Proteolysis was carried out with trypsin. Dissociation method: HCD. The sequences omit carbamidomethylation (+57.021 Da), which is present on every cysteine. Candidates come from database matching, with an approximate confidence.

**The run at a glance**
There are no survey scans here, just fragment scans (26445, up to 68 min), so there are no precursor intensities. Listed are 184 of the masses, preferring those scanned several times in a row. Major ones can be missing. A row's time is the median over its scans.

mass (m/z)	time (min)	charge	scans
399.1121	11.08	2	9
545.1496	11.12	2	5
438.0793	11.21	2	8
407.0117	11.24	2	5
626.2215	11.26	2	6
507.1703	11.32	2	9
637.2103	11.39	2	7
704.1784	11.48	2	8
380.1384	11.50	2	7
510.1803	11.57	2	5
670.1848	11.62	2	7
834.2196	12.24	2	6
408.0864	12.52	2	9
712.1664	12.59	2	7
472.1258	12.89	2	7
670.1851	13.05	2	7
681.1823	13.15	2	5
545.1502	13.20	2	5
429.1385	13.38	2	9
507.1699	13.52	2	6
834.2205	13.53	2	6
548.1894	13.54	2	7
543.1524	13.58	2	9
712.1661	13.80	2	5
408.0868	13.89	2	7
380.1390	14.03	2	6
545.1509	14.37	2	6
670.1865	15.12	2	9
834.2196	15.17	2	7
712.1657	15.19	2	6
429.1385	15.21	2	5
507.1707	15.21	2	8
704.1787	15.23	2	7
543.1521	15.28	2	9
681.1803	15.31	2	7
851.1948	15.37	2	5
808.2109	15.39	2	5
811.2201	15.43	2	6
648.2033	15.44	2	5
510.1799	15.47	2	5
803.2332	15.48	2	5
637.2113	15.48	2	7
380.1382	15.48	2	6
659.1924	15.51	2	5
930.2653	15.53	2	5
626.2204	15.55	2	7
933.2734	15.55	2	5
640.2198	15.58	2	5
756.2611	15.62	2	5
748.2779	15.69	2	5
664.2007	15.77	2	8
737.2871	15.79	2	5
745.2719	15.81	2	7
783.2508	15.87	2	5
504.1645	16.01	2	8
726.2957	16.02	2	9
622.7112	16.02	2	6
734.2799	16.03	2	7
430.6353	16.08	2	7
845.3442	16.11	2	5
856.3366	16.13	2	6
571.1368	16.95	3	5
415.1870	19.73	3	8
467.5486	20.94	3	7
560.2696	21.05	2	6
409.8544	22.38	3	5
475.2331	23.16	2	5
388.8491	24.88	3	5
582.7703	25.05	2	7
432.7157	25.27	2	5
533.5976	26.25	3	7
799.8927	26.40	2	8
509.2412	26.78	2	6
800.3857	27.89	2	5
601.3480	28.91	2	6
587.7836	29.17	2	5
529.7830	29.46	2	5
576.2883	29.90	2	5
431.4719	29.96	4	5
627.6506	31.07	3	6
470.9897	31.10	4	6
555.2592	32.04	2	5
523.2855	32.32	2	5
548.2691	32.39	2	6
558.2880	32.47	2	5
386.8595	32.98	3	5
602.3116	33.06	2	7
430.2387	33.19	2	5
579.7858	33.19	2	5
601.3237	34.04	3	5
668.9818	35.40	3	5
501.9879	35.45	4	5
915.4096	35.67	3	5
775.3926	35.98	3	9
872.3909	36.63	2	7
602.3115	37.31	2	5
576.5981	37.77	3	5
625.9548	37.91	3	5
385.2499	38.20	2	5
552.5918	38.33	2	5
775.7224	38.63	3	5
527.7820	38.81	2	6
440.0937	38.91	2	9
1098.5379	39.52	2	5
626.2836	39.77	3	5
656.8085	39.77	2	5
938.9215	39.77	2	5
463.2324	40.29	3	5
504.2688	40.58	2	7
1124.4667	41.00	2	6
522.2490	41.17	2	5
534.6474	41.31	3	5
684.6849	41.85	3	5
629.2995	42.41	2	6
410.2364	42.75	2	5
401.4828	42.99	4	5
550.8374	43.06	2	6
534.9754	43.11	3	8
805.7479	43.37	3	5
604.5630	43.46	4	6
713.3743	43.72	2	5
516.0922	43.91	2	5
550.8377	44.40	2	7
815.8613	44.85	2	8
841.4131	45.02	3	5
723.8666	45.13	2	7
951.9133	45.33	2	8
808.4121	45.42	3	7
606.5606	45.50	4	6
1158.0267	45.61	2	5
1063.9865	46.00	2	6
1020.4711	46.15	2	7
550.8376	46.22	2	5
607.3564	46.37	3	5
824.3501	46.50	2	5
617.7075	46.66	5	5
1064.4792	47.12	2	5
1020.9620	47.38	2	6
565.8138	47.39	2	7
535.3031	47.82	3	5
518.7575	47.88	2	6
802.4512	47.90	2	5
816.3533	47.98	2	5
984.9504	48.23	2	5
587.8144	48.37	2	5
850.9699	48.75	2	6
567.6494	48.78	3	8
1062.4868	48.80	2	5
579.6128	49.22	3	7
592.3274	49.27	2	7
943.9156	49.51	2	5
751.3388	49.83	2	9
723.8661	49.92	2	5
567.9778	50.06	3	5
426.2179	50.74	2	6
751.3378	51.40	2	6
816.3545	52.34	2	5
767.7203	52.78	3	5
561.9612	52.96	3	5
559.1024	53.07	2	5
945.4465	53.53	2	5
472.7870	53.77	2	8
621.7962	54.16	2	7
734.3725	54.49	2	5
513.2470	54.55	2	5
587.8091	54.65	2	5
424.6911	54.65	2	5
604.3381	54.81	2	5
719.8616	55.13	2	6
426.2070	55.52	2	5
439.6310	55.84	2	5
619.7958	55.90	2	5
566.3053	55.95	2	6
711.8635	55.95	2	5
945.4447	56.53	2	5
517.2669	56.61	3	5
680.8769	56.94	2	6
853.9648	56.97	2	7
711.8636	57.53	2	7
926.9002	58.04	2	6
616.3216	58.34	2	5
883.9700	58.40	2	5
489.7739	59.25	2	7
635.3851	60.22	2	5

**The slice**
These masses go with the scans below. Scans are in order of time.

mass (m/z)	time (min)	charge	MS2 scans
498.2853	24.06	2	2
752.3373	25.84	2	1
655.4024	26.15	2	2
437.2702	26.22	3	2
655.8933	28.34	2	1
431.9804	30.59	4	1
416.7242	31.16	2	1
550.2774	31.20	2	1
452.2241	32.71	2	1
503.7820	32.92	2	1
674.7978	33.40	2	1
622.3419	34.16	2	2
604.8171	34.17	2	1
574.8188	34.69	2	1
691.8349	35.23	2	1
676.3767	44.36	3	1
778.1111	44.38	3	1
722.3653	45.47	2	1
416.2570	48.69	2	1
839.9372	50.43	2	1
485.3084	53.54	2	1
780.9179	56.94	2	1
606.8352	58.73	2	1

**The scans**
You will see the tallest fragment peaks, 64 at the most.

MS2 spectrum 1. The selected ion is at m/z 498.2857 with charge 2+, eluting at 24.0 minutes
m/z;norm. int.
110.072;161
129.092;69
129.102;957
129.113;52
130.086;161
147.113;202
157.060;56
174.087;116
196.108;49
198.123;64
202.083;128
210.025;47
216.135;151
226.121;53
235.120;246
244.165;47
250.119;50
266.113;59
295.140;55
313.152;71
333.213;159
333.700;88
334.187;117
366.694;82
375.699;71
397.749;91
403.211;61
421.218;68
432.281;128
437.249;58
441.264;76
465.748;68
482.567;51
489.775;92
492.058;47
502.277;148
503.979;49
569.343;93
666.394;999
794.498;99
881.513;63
Assignments: 110.072 = Imm-H | 129.102 = y(1)-18 | 130.086 = y(1)-17 | 147.113 = y(1) | 174.087 = a(2) | 198.123 = int. SK-18 | 202.083 = b(2) | 216.135 = int. SK | 235.120 = int. PH | 313.152 = b(3)-17 | 333.213 = y(3) | 333.700 = y(6)^2 | 334.187 = int. PHV | 366.694 = b(7)-18^2 | 375.699 = b(7)^2 | 397.749 = y(7)^2 | 421.218 = int. PHVS | 432.281 = y(4) | 441.264 = y(8)^2 | 489.775 = p-17^2 | 569.343 = y(5) | 666.394 = y(6) | 794.498 = y(7) | 881.513 = y(8)
Match: NSKPHVSVK (confidence 99%)

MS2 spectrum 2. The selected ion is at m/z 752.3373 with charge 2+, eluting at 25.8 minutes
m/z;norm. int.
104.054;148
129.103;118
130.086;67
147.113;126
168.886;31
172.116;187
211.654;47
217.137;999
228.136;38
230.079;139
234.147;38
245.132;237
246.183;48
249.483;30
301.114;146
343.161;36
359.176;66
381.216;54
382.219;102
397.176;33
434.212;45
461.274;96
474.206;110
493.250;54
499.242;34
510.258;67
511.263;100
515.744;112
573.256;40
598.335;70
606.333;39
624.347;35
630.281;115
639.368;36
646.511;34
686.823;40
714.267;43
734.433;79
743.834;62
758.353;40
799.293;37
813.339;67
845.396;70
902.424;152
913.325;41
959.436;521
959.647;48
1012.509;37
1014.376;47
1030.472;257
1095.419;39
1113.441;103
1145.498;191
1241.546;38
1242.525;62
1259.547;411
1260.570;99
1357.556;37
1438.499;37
Assignments: 104.054 = Imm-M | 129.103 = y(1)-18 | 130.086 = y(1)-17 | 147.113 = y(1) | 217.137 = a(2) | 228.136 = int. IN | 230.079 = int. ND | 245.132 = b(2) | 246.183 = y(2) | 301.114 = int. NDA | 343.161 = int. IND | 359.176 = b(3) | 461.274 = y(4) | 474.206 = b(4) | 515.744 = y(10)^2 | 573.256 = y(11)^2 | 598.335 = y(5) | 630.281 = y(12)^2 | 686.823 = y(13)^2 | 743.834 = p-17^2 | 758.353 = y(6) | 845.396 = y(7) | 902.424 = y(8) | 959.436 = y(9) | 1030.472 = y(10) | 1145.498 = y(11) | 1241.546 = y(12)-18 | 1242.525 = y(12)-17 | 1259.547 = y(12) | 1357.556 = b(13)
Match: MINDAGGSCHNTVK (confidence 99%)

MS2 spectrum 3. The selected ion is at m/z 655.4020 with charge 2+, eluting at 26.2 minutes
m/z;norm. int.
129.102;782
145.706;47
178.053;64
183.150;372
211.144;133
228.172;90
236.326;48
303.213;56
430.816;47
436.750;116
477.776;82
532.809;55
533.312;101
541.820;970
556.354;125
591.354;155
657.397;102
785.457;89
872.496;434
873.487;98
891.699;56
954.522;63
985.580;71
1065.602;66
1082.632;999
Assignments: 129.102 = y(1)-18 | 211.144 = b(2)-17 | 228.172 = b(2) | 303.213 = y(2) | 436.750 = y(8)^2 | 532.809 = y(10)-18^2 | 533.312 = y(10)-17^2 | 541.820 = y(10)^2 | 556.354 = y(5) | 591.354 = y(11)^2 | 657.397 = y(6) | 785.457 = y(7) | 872.496 = y(8) | 985.580 = y(9) | 1065.602 = y(10)-17 | 1082.632 = y(10)
Match: KVPISQTGPVRK (confidence 99%)

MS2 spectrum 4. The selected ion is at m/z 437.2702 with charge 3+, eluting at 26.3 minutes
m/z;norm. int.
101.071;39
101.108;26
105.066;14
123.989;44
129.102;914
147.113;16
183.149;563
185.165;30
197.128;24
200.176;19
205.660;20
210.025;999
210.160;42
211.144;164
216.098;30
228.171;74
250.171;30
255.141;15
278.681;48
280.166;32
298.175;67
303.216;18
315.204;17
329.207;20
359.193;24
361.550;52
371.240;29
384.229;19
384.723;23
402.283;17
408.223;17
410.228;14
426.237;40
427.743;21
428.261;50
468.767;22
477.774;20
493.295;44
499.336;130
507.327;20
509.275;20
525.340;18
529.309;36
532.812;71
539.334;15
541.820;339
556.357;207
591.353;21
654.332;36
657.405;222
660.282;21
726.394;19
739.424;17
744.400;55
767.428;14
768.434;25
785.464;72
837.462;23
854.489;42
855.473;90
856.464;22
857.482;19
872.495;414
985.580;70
The same neutral mass as scan 3, in a different charge state and at about the same time. Shared peaks include scan 3's y(2), y(5), y(6), y(7), y(8), y(9), y(10)^2 and y(11)^2.
Assignments: 101.071 = Imm-Q | 101.108 = a(1) | 129.102 = y(1)-18 | 147.113 = y(1) | 197.128 = int. VP | 200.176 = a(2) | 210.160 = b(2)-18 | 211.144 = b(2)-17 | 216.098 = int. SQ | 228.171 = b(2) | 250.171 = y(4)^2 | 278.681 = y(5)^2 | 280.166 = int. PIS-18 | 298.175 = int. PIS | 303.216 = y(2) | 329.207 = y(6)^2 | 361.550 = y(10)^3 | 384.229 = y(7)-18^2 | 384.723 = y(7)-17^2 | 402.283 = y(3) | 426.237 = int. PISQ | 427.743 = y(8)-18^2 | 493.295 = y(9)^2 | 499.336 = y(4) | 507.327 = b(5)-18 | 525.340 = b(5) | 532.812 = y(10)-18^2 | 539.334 = y(5)-17 | 541.820 = y(10)^2 | 556.357 = y(5) | 591.353 = y(11)^2 | 657.405 = y(6) | 768.434 = y(7)-17 | 785.464 = y(7) | 854.489 = y(8)-18 | 855.473 = y(8)-17 | 872.495 = y(8) | 985.580 = y(9)
Match: KVPISQTGPVRK (confidence 99%)

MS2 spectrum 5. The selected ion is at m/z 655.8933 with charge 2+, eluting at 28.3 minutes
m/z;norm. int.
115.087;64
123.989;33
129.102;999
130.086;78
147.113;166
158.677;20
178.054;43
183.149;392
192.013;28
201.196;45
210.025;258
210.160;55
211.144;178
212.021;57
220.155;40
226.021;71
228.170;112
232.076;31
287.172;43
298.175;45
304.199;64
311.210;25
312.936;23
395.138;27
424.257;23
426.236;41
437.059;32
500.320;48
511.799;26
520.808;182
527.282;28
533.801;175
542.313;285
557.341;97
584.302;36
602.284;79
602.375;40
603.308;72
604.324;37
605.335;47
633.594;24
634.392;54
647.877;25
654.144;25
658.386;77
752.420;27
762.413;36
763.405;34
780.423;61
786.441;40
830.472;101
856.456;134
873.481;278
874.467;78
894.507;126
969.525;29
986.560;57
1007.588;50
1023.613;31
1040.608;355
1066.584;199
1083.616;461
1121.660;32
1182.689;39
Compared with scan 3, this peptide measures about 0.98 Da heavier. The peaks in common include scan 3's b(2). Moved by the same mass: scan 3's y(2) to 304.199, y(5) to 557.341, y(6) to 658.386, y(7) to 786.441, y(8) to 873.481.
Assignments: 129.102 = y(1)-18 | 130.086 = y(1)-17 | 147.113 = y(1) | 210.160 = b(2)-18 | 211.144 = b(2)-17 | 228.170 = b(2) | 287.172 = y(2)-17 | 298.175 = int. PIS | 304.199 = y(2) | 426.236 = int. PISQ | 500.320 = y(4) | 527.282 = int. PISQT | 533.801 = y(10)-17^2 | 542.313 = y(10)^2 | 557.341 = y(5) | 584.302 = int. PISQTG | 658.386 = y(6) | 786.441 = y(7) | 856.456 = y(8)-17 | 873.481 = y(8) | 986.560 = y(9) | 1007.588 = b(10) | 1066.584 = y(10)-17 | 1083.616 = y(10) | 1182.689 = y(11)
Match: KVPISQTGPVR(+0.98)K (confidence 90%)

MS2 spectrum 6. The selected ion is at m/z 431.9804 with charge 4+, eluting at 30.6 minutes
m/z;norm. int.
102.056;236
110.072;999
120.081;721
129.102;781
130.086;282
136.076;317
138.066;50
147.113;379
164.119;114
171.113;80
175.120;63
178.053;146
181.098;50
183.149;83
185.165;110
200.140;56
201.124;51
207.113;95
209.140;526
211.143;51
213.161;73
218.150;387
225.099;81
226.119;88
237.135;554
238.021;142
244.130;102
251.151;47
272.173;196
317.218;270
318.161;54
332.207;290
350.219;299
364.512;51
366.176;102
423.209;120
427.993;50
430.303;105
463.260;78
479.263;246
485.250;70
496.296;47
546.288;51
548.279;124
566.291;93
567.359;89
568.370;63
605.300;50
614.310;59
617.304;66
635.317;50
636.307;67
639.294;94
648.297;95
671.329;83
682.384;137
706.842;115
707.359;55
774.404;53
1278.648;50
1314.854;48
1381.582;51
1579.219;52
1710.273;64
Assignments: 102.056 = Imm-E | 110.072 = Imm-H | 120.081 = Imm-F | 129.102 = y(1)-18 | 130.086 = y(1)-17 | 147.113 = y(1) | 171.113 = int. VA | 185.165 = int. VI-28 | 200.140 = y(2)-18 | 201.124 = y(2)-17 | 209.140 = a(2) | 213.161 = int. VI | 218.150 = y(2) | 237.135 = b(2) | 244.130 = int. DK | 251.151 = int. HI | 317.218 = y(3) | 318.161 = b(6)-18^2 | 332.207 = b(3)-18 | 350.219 = b(3) | 366.176 = int. N(+0.98)HI | 430.303 = y(4) | 463.260 = y(8)^2 | 479.263 = b(4) | 548.279 = b(5)-18 | 566.291 = b(5) | 567.359 = y(5) | 635.317 = b(6)-18 | 639.294 = b(11)-18^2 | 648.297 = b(11)^2 | 682.384 = y(6)
Match: HVIESSFDKN(+0.98)HIVAK (confidence 99%)

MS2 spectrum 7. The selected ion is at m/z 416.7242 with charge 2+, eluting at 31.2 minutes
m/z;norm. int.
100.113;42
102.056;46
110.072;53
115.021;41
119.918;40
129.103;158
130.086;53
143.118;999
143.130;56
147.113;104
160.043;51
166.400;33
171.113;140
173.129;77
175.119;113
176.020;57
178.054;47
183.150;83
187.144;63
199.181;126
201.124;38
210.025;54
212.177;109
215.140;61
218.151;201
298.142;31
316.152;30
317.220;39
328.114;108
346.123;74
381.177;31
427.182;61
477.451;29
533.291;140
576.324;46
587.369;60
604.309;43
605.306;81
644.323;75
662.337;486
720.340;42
Assignments: 102.056 = Imm-E | 129.103 = y(1)-18 | 130.086 = y(1)-17 | 143.118 = a(2) | 147.113 = y(1) | 171.113 = b(2) | 201.124 = y(2)-17 | 218.151 = y(2) | 298.142 = int. DTV-18 | 316.152 = int. DTV | 317.220 = y(3) | 328.114 = int. EDT-18 | 346.123 = int. EDT | 533.291 = y(5) | 644.323 = y(6)-18 | 662.337 = y(6)
Match: GLEDTVAK (confidence 95%)

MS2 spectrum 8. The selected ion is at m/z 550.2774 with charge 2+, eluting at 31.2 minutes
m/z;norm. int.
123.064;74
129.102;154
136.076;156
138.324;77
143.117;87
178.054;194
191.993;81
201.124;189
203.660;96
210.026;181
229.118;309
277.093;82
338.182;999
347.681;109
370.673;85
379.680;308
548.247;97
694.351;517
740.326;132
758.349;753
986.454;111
Assignments: none
Match: not identified

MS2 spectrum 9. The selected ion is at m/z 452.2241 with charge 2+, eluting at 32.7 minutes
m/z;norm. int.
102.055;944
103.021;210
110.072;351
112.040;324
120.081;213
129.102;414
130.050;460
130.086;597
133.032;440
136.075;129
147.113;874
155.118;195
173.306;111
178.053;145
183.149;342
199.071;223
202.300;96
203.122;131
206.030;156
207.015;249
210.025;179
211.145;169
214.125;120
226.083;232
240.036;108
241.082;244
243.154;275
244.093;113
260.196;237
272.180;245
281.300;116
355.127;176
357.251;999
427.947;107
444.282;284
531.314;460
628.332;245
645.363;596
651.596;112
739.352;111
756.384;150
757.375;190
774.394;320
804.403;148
Assignments: 102.055 = a(1) | 129.102 = y(1)-18 | 130.050 = b(1) | 130.086 = y(1)-17 | 147.113 = y(1) | 183.149 = int. PI-28 | 211.145 = int. PI | 226.083 = int. EN-18 | 241.082 = b(2)-18 | 244.093 = int. EN | 260.196 = y(2) | 355.127 = b(3)-18 | 357.251 = y(3) | 444.282 = y(4) | 531.314 = y(5) | 628.332 = y(6)-17 | 645.363 = y(6) | 756.384 = y(7)-18 | 757.375 = y(7)-17 | 774.394 = y(7)
Match: (+42.01)-SENSSPIK (confidence 99%)

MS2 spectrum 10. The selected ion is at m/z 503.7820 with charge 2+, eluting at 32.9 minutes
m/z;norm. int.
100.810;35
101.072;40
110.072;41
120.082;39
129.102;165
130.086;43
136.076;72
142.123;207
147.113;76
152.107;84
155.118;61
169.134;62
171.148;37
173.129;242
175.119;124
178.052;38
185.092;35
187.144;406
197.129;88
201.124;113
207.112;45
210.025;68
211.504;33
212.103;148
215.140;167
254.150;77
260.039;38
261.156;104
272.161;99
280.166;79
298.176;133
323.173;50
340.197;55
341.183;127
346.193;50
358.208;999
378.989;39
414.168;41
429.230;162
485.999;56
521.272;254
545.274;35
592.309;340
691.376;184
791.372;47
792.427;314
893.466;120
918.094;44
Assignments: 129.102 = y(1)-18 | 130.086 = y(1)-17 | 136.076 = Imm-Y | 147.113 = y(1) | 173.129 = int. TV-28 | 187.144 = a(2) | 197.129 = b(2)-18 | 201.124 = int. TV | 212.103 = int. PN | 215.140 = b(2) | 254.150 = int. TVA-18 | 261.156 = y(2) | 272.161 = int. TVA | 298.176 = b(3)-18 | 340.197 = y(3)-18 | 341.183 = y(3)-17 | 346.193 = y(6)^2 | 358.208 = y(3) | 521.272 = y(4) | 592.309 = y(5) | 691.376 = y(6) | 792.427 = y(7) | 893.466 = y(8)
Match: LTTVAYPNK (confidence 99%)

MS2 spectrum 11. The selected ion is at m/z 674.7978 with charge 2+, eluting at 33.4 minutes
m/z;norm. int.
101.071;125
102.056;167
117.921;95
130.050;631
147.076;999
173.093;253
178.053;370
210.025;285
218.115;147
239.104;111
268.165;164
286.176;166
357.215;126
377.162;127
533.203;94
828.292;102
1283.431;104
Assignments: 101.071 = Imm-Q | 102.056 = Imm-E | 130.050 = y(1)-17 | 147.076 = y(1) | 173.093 = b(2) | 218.115 = y(2) | 268.165 = b(3)-18 | 286.176 = b(3) | 357.215 = b(4)
Match: TALAEGDGTEEGAQ (confidence 90%)

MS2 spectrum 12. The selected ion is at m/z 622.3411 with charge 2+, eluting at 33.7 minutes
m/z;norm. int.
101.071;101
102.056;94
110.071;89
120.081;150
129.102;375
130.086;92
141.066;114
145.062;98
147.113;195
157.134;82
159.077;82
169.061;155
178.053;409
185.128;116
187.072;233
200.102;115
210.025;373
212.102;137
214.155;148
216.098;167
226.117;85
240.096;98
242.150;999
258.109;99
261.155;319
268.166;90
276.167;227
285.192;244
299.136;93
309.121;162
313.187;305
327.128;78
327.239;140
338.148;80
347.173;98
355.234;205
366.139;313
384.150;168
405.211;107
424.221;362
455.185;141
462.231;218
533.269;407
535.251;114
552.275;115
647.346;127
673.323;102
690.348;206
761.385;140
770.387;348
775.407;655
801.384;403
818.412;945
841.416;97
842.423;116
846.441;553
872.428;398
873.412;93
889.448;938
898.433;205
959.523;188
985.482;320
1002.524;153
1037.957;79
Assignments: 101.071 = a(2) | 102.056 = Imm-E | 200.102 = int. AGA | 214.155 = a(3) | 240.096 = int. AGE-18 | 242.150 = b(3) | 258.109 = int. AGE | 276.167 = y(2) | 313.187 = int. IAGA | 327.239 = a(4) | 355.234 = b(4) | 405.211 = y(3) | 462.231 = y(4) | 533.269 = y(5) | 673.323 = y(6)-17 | 690.348 = y(6) | 761.385 = y(7) | 801.384 = y(8)-17 | 818.412 = y(8) | 872.428 = y(9)-17 | 889.448 = y(9) | 1002.524 = y(10)
Match: AGIIAGAR(+0.98)AGETR (confidence 90%)

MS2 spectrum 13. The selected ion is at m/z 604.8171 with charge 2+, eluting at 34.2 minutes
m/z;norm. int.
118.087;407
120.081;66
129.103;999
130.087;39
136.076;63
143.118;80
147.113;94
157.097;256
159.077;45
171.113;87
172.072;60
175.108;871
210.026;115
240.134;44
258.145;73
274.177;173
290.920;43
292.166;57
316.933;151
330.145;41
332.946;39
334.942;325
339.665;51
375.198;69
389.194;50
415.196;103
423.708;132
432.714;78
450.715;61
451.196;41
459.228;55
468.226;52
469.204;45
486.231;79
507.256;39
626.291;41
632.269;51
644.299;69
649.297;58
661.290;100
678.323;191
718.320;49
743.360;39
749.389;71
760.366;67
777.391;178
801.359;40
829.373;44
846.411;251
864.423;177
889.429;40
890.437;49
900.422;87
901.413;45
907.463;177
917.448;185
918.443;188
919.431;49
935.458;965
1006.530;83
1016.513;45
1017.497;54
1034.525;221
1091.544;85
Assignments: 118.087 = y(1) | 136.076 = Imm-Y | 143.118 = int. AV-28 | 157.097 = y(2)-18 | 159.077 = int. SA | 171.113 = int. AV | 172.072 = int. GN | 175.108 = y(2) | 240.134 = int. VSA-18 | 258.145 = int. VSA | 274.177 = y(3) | 292.166 = b(2) | 339.665 = b(6)^2 | 389.194 = b(7)^2 | 423.708 = b(8)-18^2 | 432.714 = b(8)^2 | 459.228 = b(9)-18^2 | 507.256 = b(4) | 661.290 = b(6)-17 | 678.323 = b(6) | 749.389 = a(7) | 760.366 = b(7)-17 | 777.391 = b(7) | 846.411 = b(8)-18 | 864.423 = b(8) | 907.463 = a(9) | 917.448 = b(9)-18 | 918.443 = b(9)-17 | 935.458 = b(9) | 1006.530 = a(10) | 1016.513 = b(10)-18 | 1017.497 = b(10)-17 | 1034.525 = b(10) | 1091.544 = b(11)
Match: KYSQGNVSAVGV (confidence 99%)

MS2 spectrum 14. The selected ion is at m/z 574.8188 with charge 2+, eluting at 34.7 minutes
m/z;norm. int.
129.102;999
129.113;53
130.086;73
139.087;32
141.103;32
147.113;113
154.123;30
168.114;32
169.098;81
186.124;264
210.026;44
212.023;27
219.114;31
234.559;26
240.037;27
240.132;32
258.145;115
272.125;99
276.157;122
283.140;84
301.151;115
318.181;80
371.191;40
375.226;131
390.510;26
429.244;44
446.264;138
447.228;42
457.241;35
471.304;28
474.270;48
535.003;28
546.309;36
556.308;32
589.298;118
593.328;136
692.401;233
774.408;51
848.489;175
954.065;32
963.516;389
Assignments: 129.102 = y(1)-18 | 130.086 = y(1)-17 | 147.113 = y(1) | 168.114 = b(2)-18 | 169.098 = b(2)-17 | 186.124 = b(2) | 219.114 = int. FA | 258.145 = y(2)-18 | 272.125 = int. DGV | 276.157 = y(2) | 283.140 = b(3)-18 | 301.151 = b(3) | 318.181 = int. VFA | 371.191 = int. DGVV | 375.226 = y(3) | 429.244 = a(5) | 446.264 = y(4) | 447.228 = int. FAVE | 457.241 = b(5) | 546.309 = y(10)^2 | 556.308 = b(6) | 593.328 = y(5) | 692.401 = y(6) | 774.408 = b(8) | 848.489 = y(8) | 963.516 = y(9)
Match: GKDGVVFAVEK (confidence 99%)

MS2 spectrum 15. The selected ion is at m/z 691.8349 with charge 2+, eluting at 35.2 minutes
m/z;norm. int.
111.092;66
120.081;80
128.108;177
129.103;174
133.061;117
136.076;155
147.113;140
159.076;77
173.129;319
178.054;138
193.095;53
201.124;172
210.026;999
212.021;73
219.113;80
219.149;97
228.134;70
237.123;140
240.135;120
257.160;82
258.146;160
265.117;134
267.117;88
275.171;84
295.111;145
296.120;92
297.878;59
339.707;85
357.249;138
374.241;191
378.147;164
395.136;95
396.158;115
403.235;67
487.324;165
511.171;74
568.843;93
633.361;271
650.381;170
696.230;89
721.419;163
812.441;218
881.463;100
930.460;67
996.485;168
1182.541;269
Assignments: 129.103 = y(1)-18 | 136.076 = Imm-Y | 147.113 = y(1) | 173.129 = a(2) | 201.124 = b(2) | 240.135 = b(3)-18 | 257.160 = y(2)-18 | 258.146 = b(3) | 275.171 = y(2) | 374.241 = y(3) | 395.136 = int. CAY | 487.324 = y(4) | 633.361 = y(5)-17 | 650.381 = y(5) | 721.419 = y(6) | 881.463 = y(7) | 996.485 = y(8) | 1182.541 = y(10)
Match: VTGEDCAYIVQK (confidence 99%)

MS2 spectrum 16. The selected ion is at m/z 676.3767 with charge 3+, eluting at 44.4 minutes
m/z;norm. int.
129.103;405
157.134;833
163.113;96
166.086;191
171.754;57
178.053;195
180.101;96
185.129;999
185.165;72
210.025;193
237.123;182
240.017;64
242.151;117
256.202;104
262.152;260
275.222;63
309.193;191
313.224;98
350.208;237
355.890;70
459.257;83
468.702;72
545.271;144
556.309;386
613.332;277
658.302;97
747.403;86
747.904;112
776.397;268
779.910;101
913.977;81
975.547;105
Assignments: 129.103 = y(1)-18 | 157.134 = a(2) | 185.129 = b(2) | 242.151 = b(3) | 459.257 = y(5) | 556.309 = y(6) | 613.332 = y(7) | 776.397 = y(8)
Match: AIGVKPPRGILM(+15.99)YGPPGTGK via the M+2 peak (confidence 90%)

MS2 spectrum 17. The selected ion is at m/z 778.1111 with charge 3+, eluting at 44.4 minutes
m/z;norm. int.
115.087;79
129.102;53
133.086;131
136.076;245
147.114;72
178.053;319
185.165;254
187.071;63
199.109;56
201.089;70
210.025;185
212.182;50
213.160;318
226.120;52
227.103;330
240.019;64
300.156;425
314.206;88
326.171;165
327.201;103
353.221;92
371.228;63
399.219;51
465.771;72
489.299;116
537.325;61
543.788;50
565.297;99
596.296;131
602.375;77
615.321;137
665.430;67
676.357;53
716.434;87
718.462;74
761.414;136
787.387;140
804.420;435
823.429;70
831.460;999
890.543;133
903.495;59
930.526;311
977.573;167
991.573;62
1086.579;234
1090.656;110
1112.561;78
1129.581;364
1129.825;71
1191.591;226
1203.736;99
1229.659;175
Assignments: 129.102 = y(1)-18 | 147.114 = y(1) | 185.165 = a(2) | 213.160 = b(2) | 314.206 = b(3) | 326.171 = int. PEV | 327.201 = int. VNL | 489.299 = b(9)^2 | 537.325 = b(10)-17^2 | 565.297 = y(10)^2 | 602.375 = b(11)^2 | 787.387 = y(7)-17 | 804.420 = y(7) | 903.495 = y(8) | 977.573 = b(9) | 1090.656 = b(10) | 1112.561 = y(10)-17 | 1129.581 = y(10) | 1203.736 = b(11)
Match: VLTPQKPVNLLPEVPSQTSR(+0.98)K (confidence 75%) or VLTPQKPVNLLPEVPSQ(+0.98)TSRK (confidence 10%)

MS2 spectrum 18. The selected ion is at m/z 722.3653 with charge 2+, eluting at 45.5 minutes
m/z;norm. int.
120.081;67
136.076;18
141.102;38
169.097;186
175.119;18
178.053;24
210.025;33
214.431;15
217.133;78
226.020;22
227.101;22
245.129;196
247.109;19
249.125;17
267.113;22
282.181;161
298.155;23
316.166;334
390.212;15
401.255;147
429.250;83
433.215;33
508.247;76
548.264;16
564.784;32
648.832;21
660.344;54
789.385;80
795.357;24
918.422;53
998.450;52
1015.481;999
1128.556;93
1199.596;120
Assignments: 120.081 = Imm-F | 141.102 = int. PA-28 | 169.097 = int. PA | 175.119 = y(1) | 217.133 = a(2) | 227.101 = int. PE | 245.129 = b(2) | 282.181 = int. PAL | 298.155 = b(3)-18 | 316.166 = b(3) | 401.255 = a(4) | 429.250 = b(4) | 433.215 = y(4) | 508.247 = y(9)^2 | 564.784 = y(10)^2 | 648.832 = y(12)^2 | 660.344 = y(6) | 789.385 = y(7) | 918.422 = y(8) | 998.450 = y(9)-17 | 1015.481 = y(9) | 1128.556 = y(10) | 1199.596 = y(11)
Match: FPALPEENIGNSR (confidence 99%)

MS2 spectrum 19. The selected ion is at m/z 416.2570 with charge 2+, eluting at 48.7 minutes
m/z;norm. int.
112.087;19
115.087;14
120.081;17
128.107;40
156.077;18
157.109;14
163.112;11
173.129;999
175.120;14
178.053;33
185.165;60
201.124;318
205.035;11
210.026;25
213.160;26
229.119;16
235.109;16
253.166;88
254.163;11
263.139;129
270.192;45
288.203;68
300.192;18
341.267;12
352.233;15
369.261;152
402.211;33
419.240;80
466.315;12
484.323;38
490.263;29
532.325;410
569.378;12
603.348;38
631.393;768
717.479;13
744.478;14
Assignments: 112.087 = Imm-R-17 | 120.081 = Imm-F | 173.129 = a(2) | 185.165 = int. LV-28 | 201.124 = b(2) | 213.160 = int. LV | 254.163 = int. RP | 263.139 = y(2) | 270.192 = int. LR | 300.192 = b(3) | 369.261 = int. VLR | 402.211 = y(3)-17 | 419.240 = y(3) | 466.315 = int. VLRP | 532.325 = y(4) | 569.378 = b(5) | 631.393 = y(5) | 744.478 = y(6)
Match: SLVLRPF (confidence 98%)

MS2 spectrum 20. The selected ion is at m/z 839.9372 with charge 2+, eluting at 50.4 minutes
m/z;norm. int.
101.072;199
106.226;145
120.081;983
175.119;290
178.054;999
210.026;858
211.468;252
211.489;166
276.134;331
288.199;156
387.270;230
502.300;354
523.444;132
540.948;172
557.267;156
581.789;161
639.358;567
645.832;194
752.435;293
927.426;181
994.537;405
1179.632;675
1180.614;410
Assignments: 101.072 = Imm-Q | 120.081 = Imm-F | 175.119 = y(1) | 276.134 = int. FQ | 288.199 = y(2) | 387.270 = y(3) | 502.300 = y(4) | 557.267 = b(5) | 639.358 = y(5) | 645.832 = y(11)-17^2 | 752.435 = y(6) | 927.426 = b(8) | 994.537 = y(8) | 1179.632 = y(10)
Match: (-17.03)-QIFQGQNQIHDVLR (confidence 99%)

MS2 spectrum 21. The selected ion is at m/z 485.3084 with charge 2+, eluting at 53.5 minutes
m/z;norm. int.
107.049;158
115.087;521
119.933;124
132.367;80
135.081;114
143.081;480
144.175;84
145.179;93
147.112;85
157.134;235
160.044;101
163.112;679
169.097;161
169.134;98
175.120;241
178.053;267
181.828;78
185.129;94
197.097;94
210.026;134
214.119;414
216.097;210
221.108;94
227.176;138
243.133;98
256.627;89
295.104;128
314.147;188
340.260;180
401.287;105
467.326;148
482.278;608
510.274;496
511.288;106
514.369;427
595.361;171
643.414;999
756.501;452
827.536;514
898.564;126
Assignments: 115.087 = a(2) | 143.081 = b(2) | 157.134 = int. AL-28 | 175.120 = y(1) | 185.129 = int. AL | 214.119 = b(3) | 227.176 = int. LL | 243.133 = int. LE | 340.260 = int. LLL | 401.287 = y(3) | 514.369 = y(4) | 643.414 = y(5) | 756.501 = y(6) | 827.536 = y(7) | 898.564 = y(8)
Match: AAALELLLR (confidence 99%)

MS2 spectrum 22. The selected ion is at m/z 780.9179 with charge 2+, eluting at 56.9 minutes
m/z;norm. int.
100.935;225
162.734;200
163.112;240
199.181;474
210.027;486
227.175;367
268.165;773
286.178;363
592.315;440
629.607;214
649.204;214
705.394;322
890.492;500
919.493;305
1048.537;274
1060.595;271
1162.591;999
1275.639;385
Assignments: 199.181 = int. II-28 | 227.175 = int. II | 268.165 = b(3)-18 | 286.178 = b(3) | 592.315 = y(5) | 705.394 = y(6) | 919.493 = y(8) | 1048.537 = y(9) | 1162.591 = y(10) | 1275.639 = y(11)
Match: ATIINEDVLNSMLK (confidence 90%)

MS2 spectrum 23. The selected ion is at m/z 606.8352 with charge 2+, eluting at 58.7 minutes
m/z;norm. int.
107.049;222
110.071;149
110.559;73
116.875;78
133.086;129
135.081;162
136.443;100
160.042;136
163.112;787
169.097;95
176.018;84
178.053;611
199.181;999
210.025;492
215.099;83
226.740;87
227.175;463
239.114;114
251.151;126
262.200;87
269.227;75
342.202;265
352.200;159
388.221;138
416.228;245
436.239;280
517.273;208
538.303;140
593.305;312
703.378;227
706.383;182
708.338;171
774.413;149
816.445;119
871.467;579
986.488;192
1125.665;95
Assignments: 110.071 = Imm-H | 169.097 = int. PA | 199.181 = a(2) | 227.175 = b(2) | 239.114 = int. TH | 251.151 = int. HL | 342.202 = b(3) | 352.200 = int. THL | 416.228 = y(3) | 436.239 = y(8)^2 | 517.273 = y(4) | 593.305 = int. PASVTH | 703.378 = y(6) | 774.413 = y(7) | 871.467 = y(8) | 986.488 = y(9)
Match: LLDPASVTHLF (confidence 99%)

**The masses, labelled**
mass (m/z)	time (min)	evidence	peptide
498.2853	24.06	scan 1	NSKPHVSVK
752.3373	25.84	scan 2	MINDAGGSCHNTVK
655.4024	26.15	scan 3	KVPISQTGPVRK
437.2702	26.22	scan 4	KVPISQTGPVRK
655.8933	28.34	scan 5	KVPISQTGPVR(+0.98)K
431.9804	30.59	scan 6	HVIESSFDKN(+0.98)HIVAK
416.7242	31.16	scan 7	GLEDTVAK
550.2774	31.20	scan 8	unlabelled
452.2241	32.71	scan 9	(+42.01)-SENSSPIK
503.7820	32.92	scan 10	LTTVAYPNK
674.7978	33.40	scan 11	TALAEGDGTEEGAQ
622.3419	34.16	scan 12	AGIIAGAR(+0.98)AGETR
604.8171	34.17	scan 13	KYSQGNVSAVGV
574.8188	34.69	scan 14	GKDGVVFAVEK
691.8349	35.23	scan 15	VTGEDCAYIVQK
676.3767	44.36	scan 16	AIGVKPPRGILM(+15.99)YGPPGTGK via the M+2 peak
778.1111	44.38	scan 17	VLTPQKPVNLLPEVPSQTSR(+0.98)K (site uncertain)
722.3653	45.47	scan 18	FPALPEENIGNSR
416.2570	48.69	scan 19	SLVLRPF
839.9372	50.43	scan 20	(-17.03)-QIFQGQNQIHDVLR
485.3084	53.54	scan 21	AAALELLLR
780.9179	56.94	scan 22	ATIINEDVLNSMLK
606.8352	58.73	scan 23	LLDPASVTHLF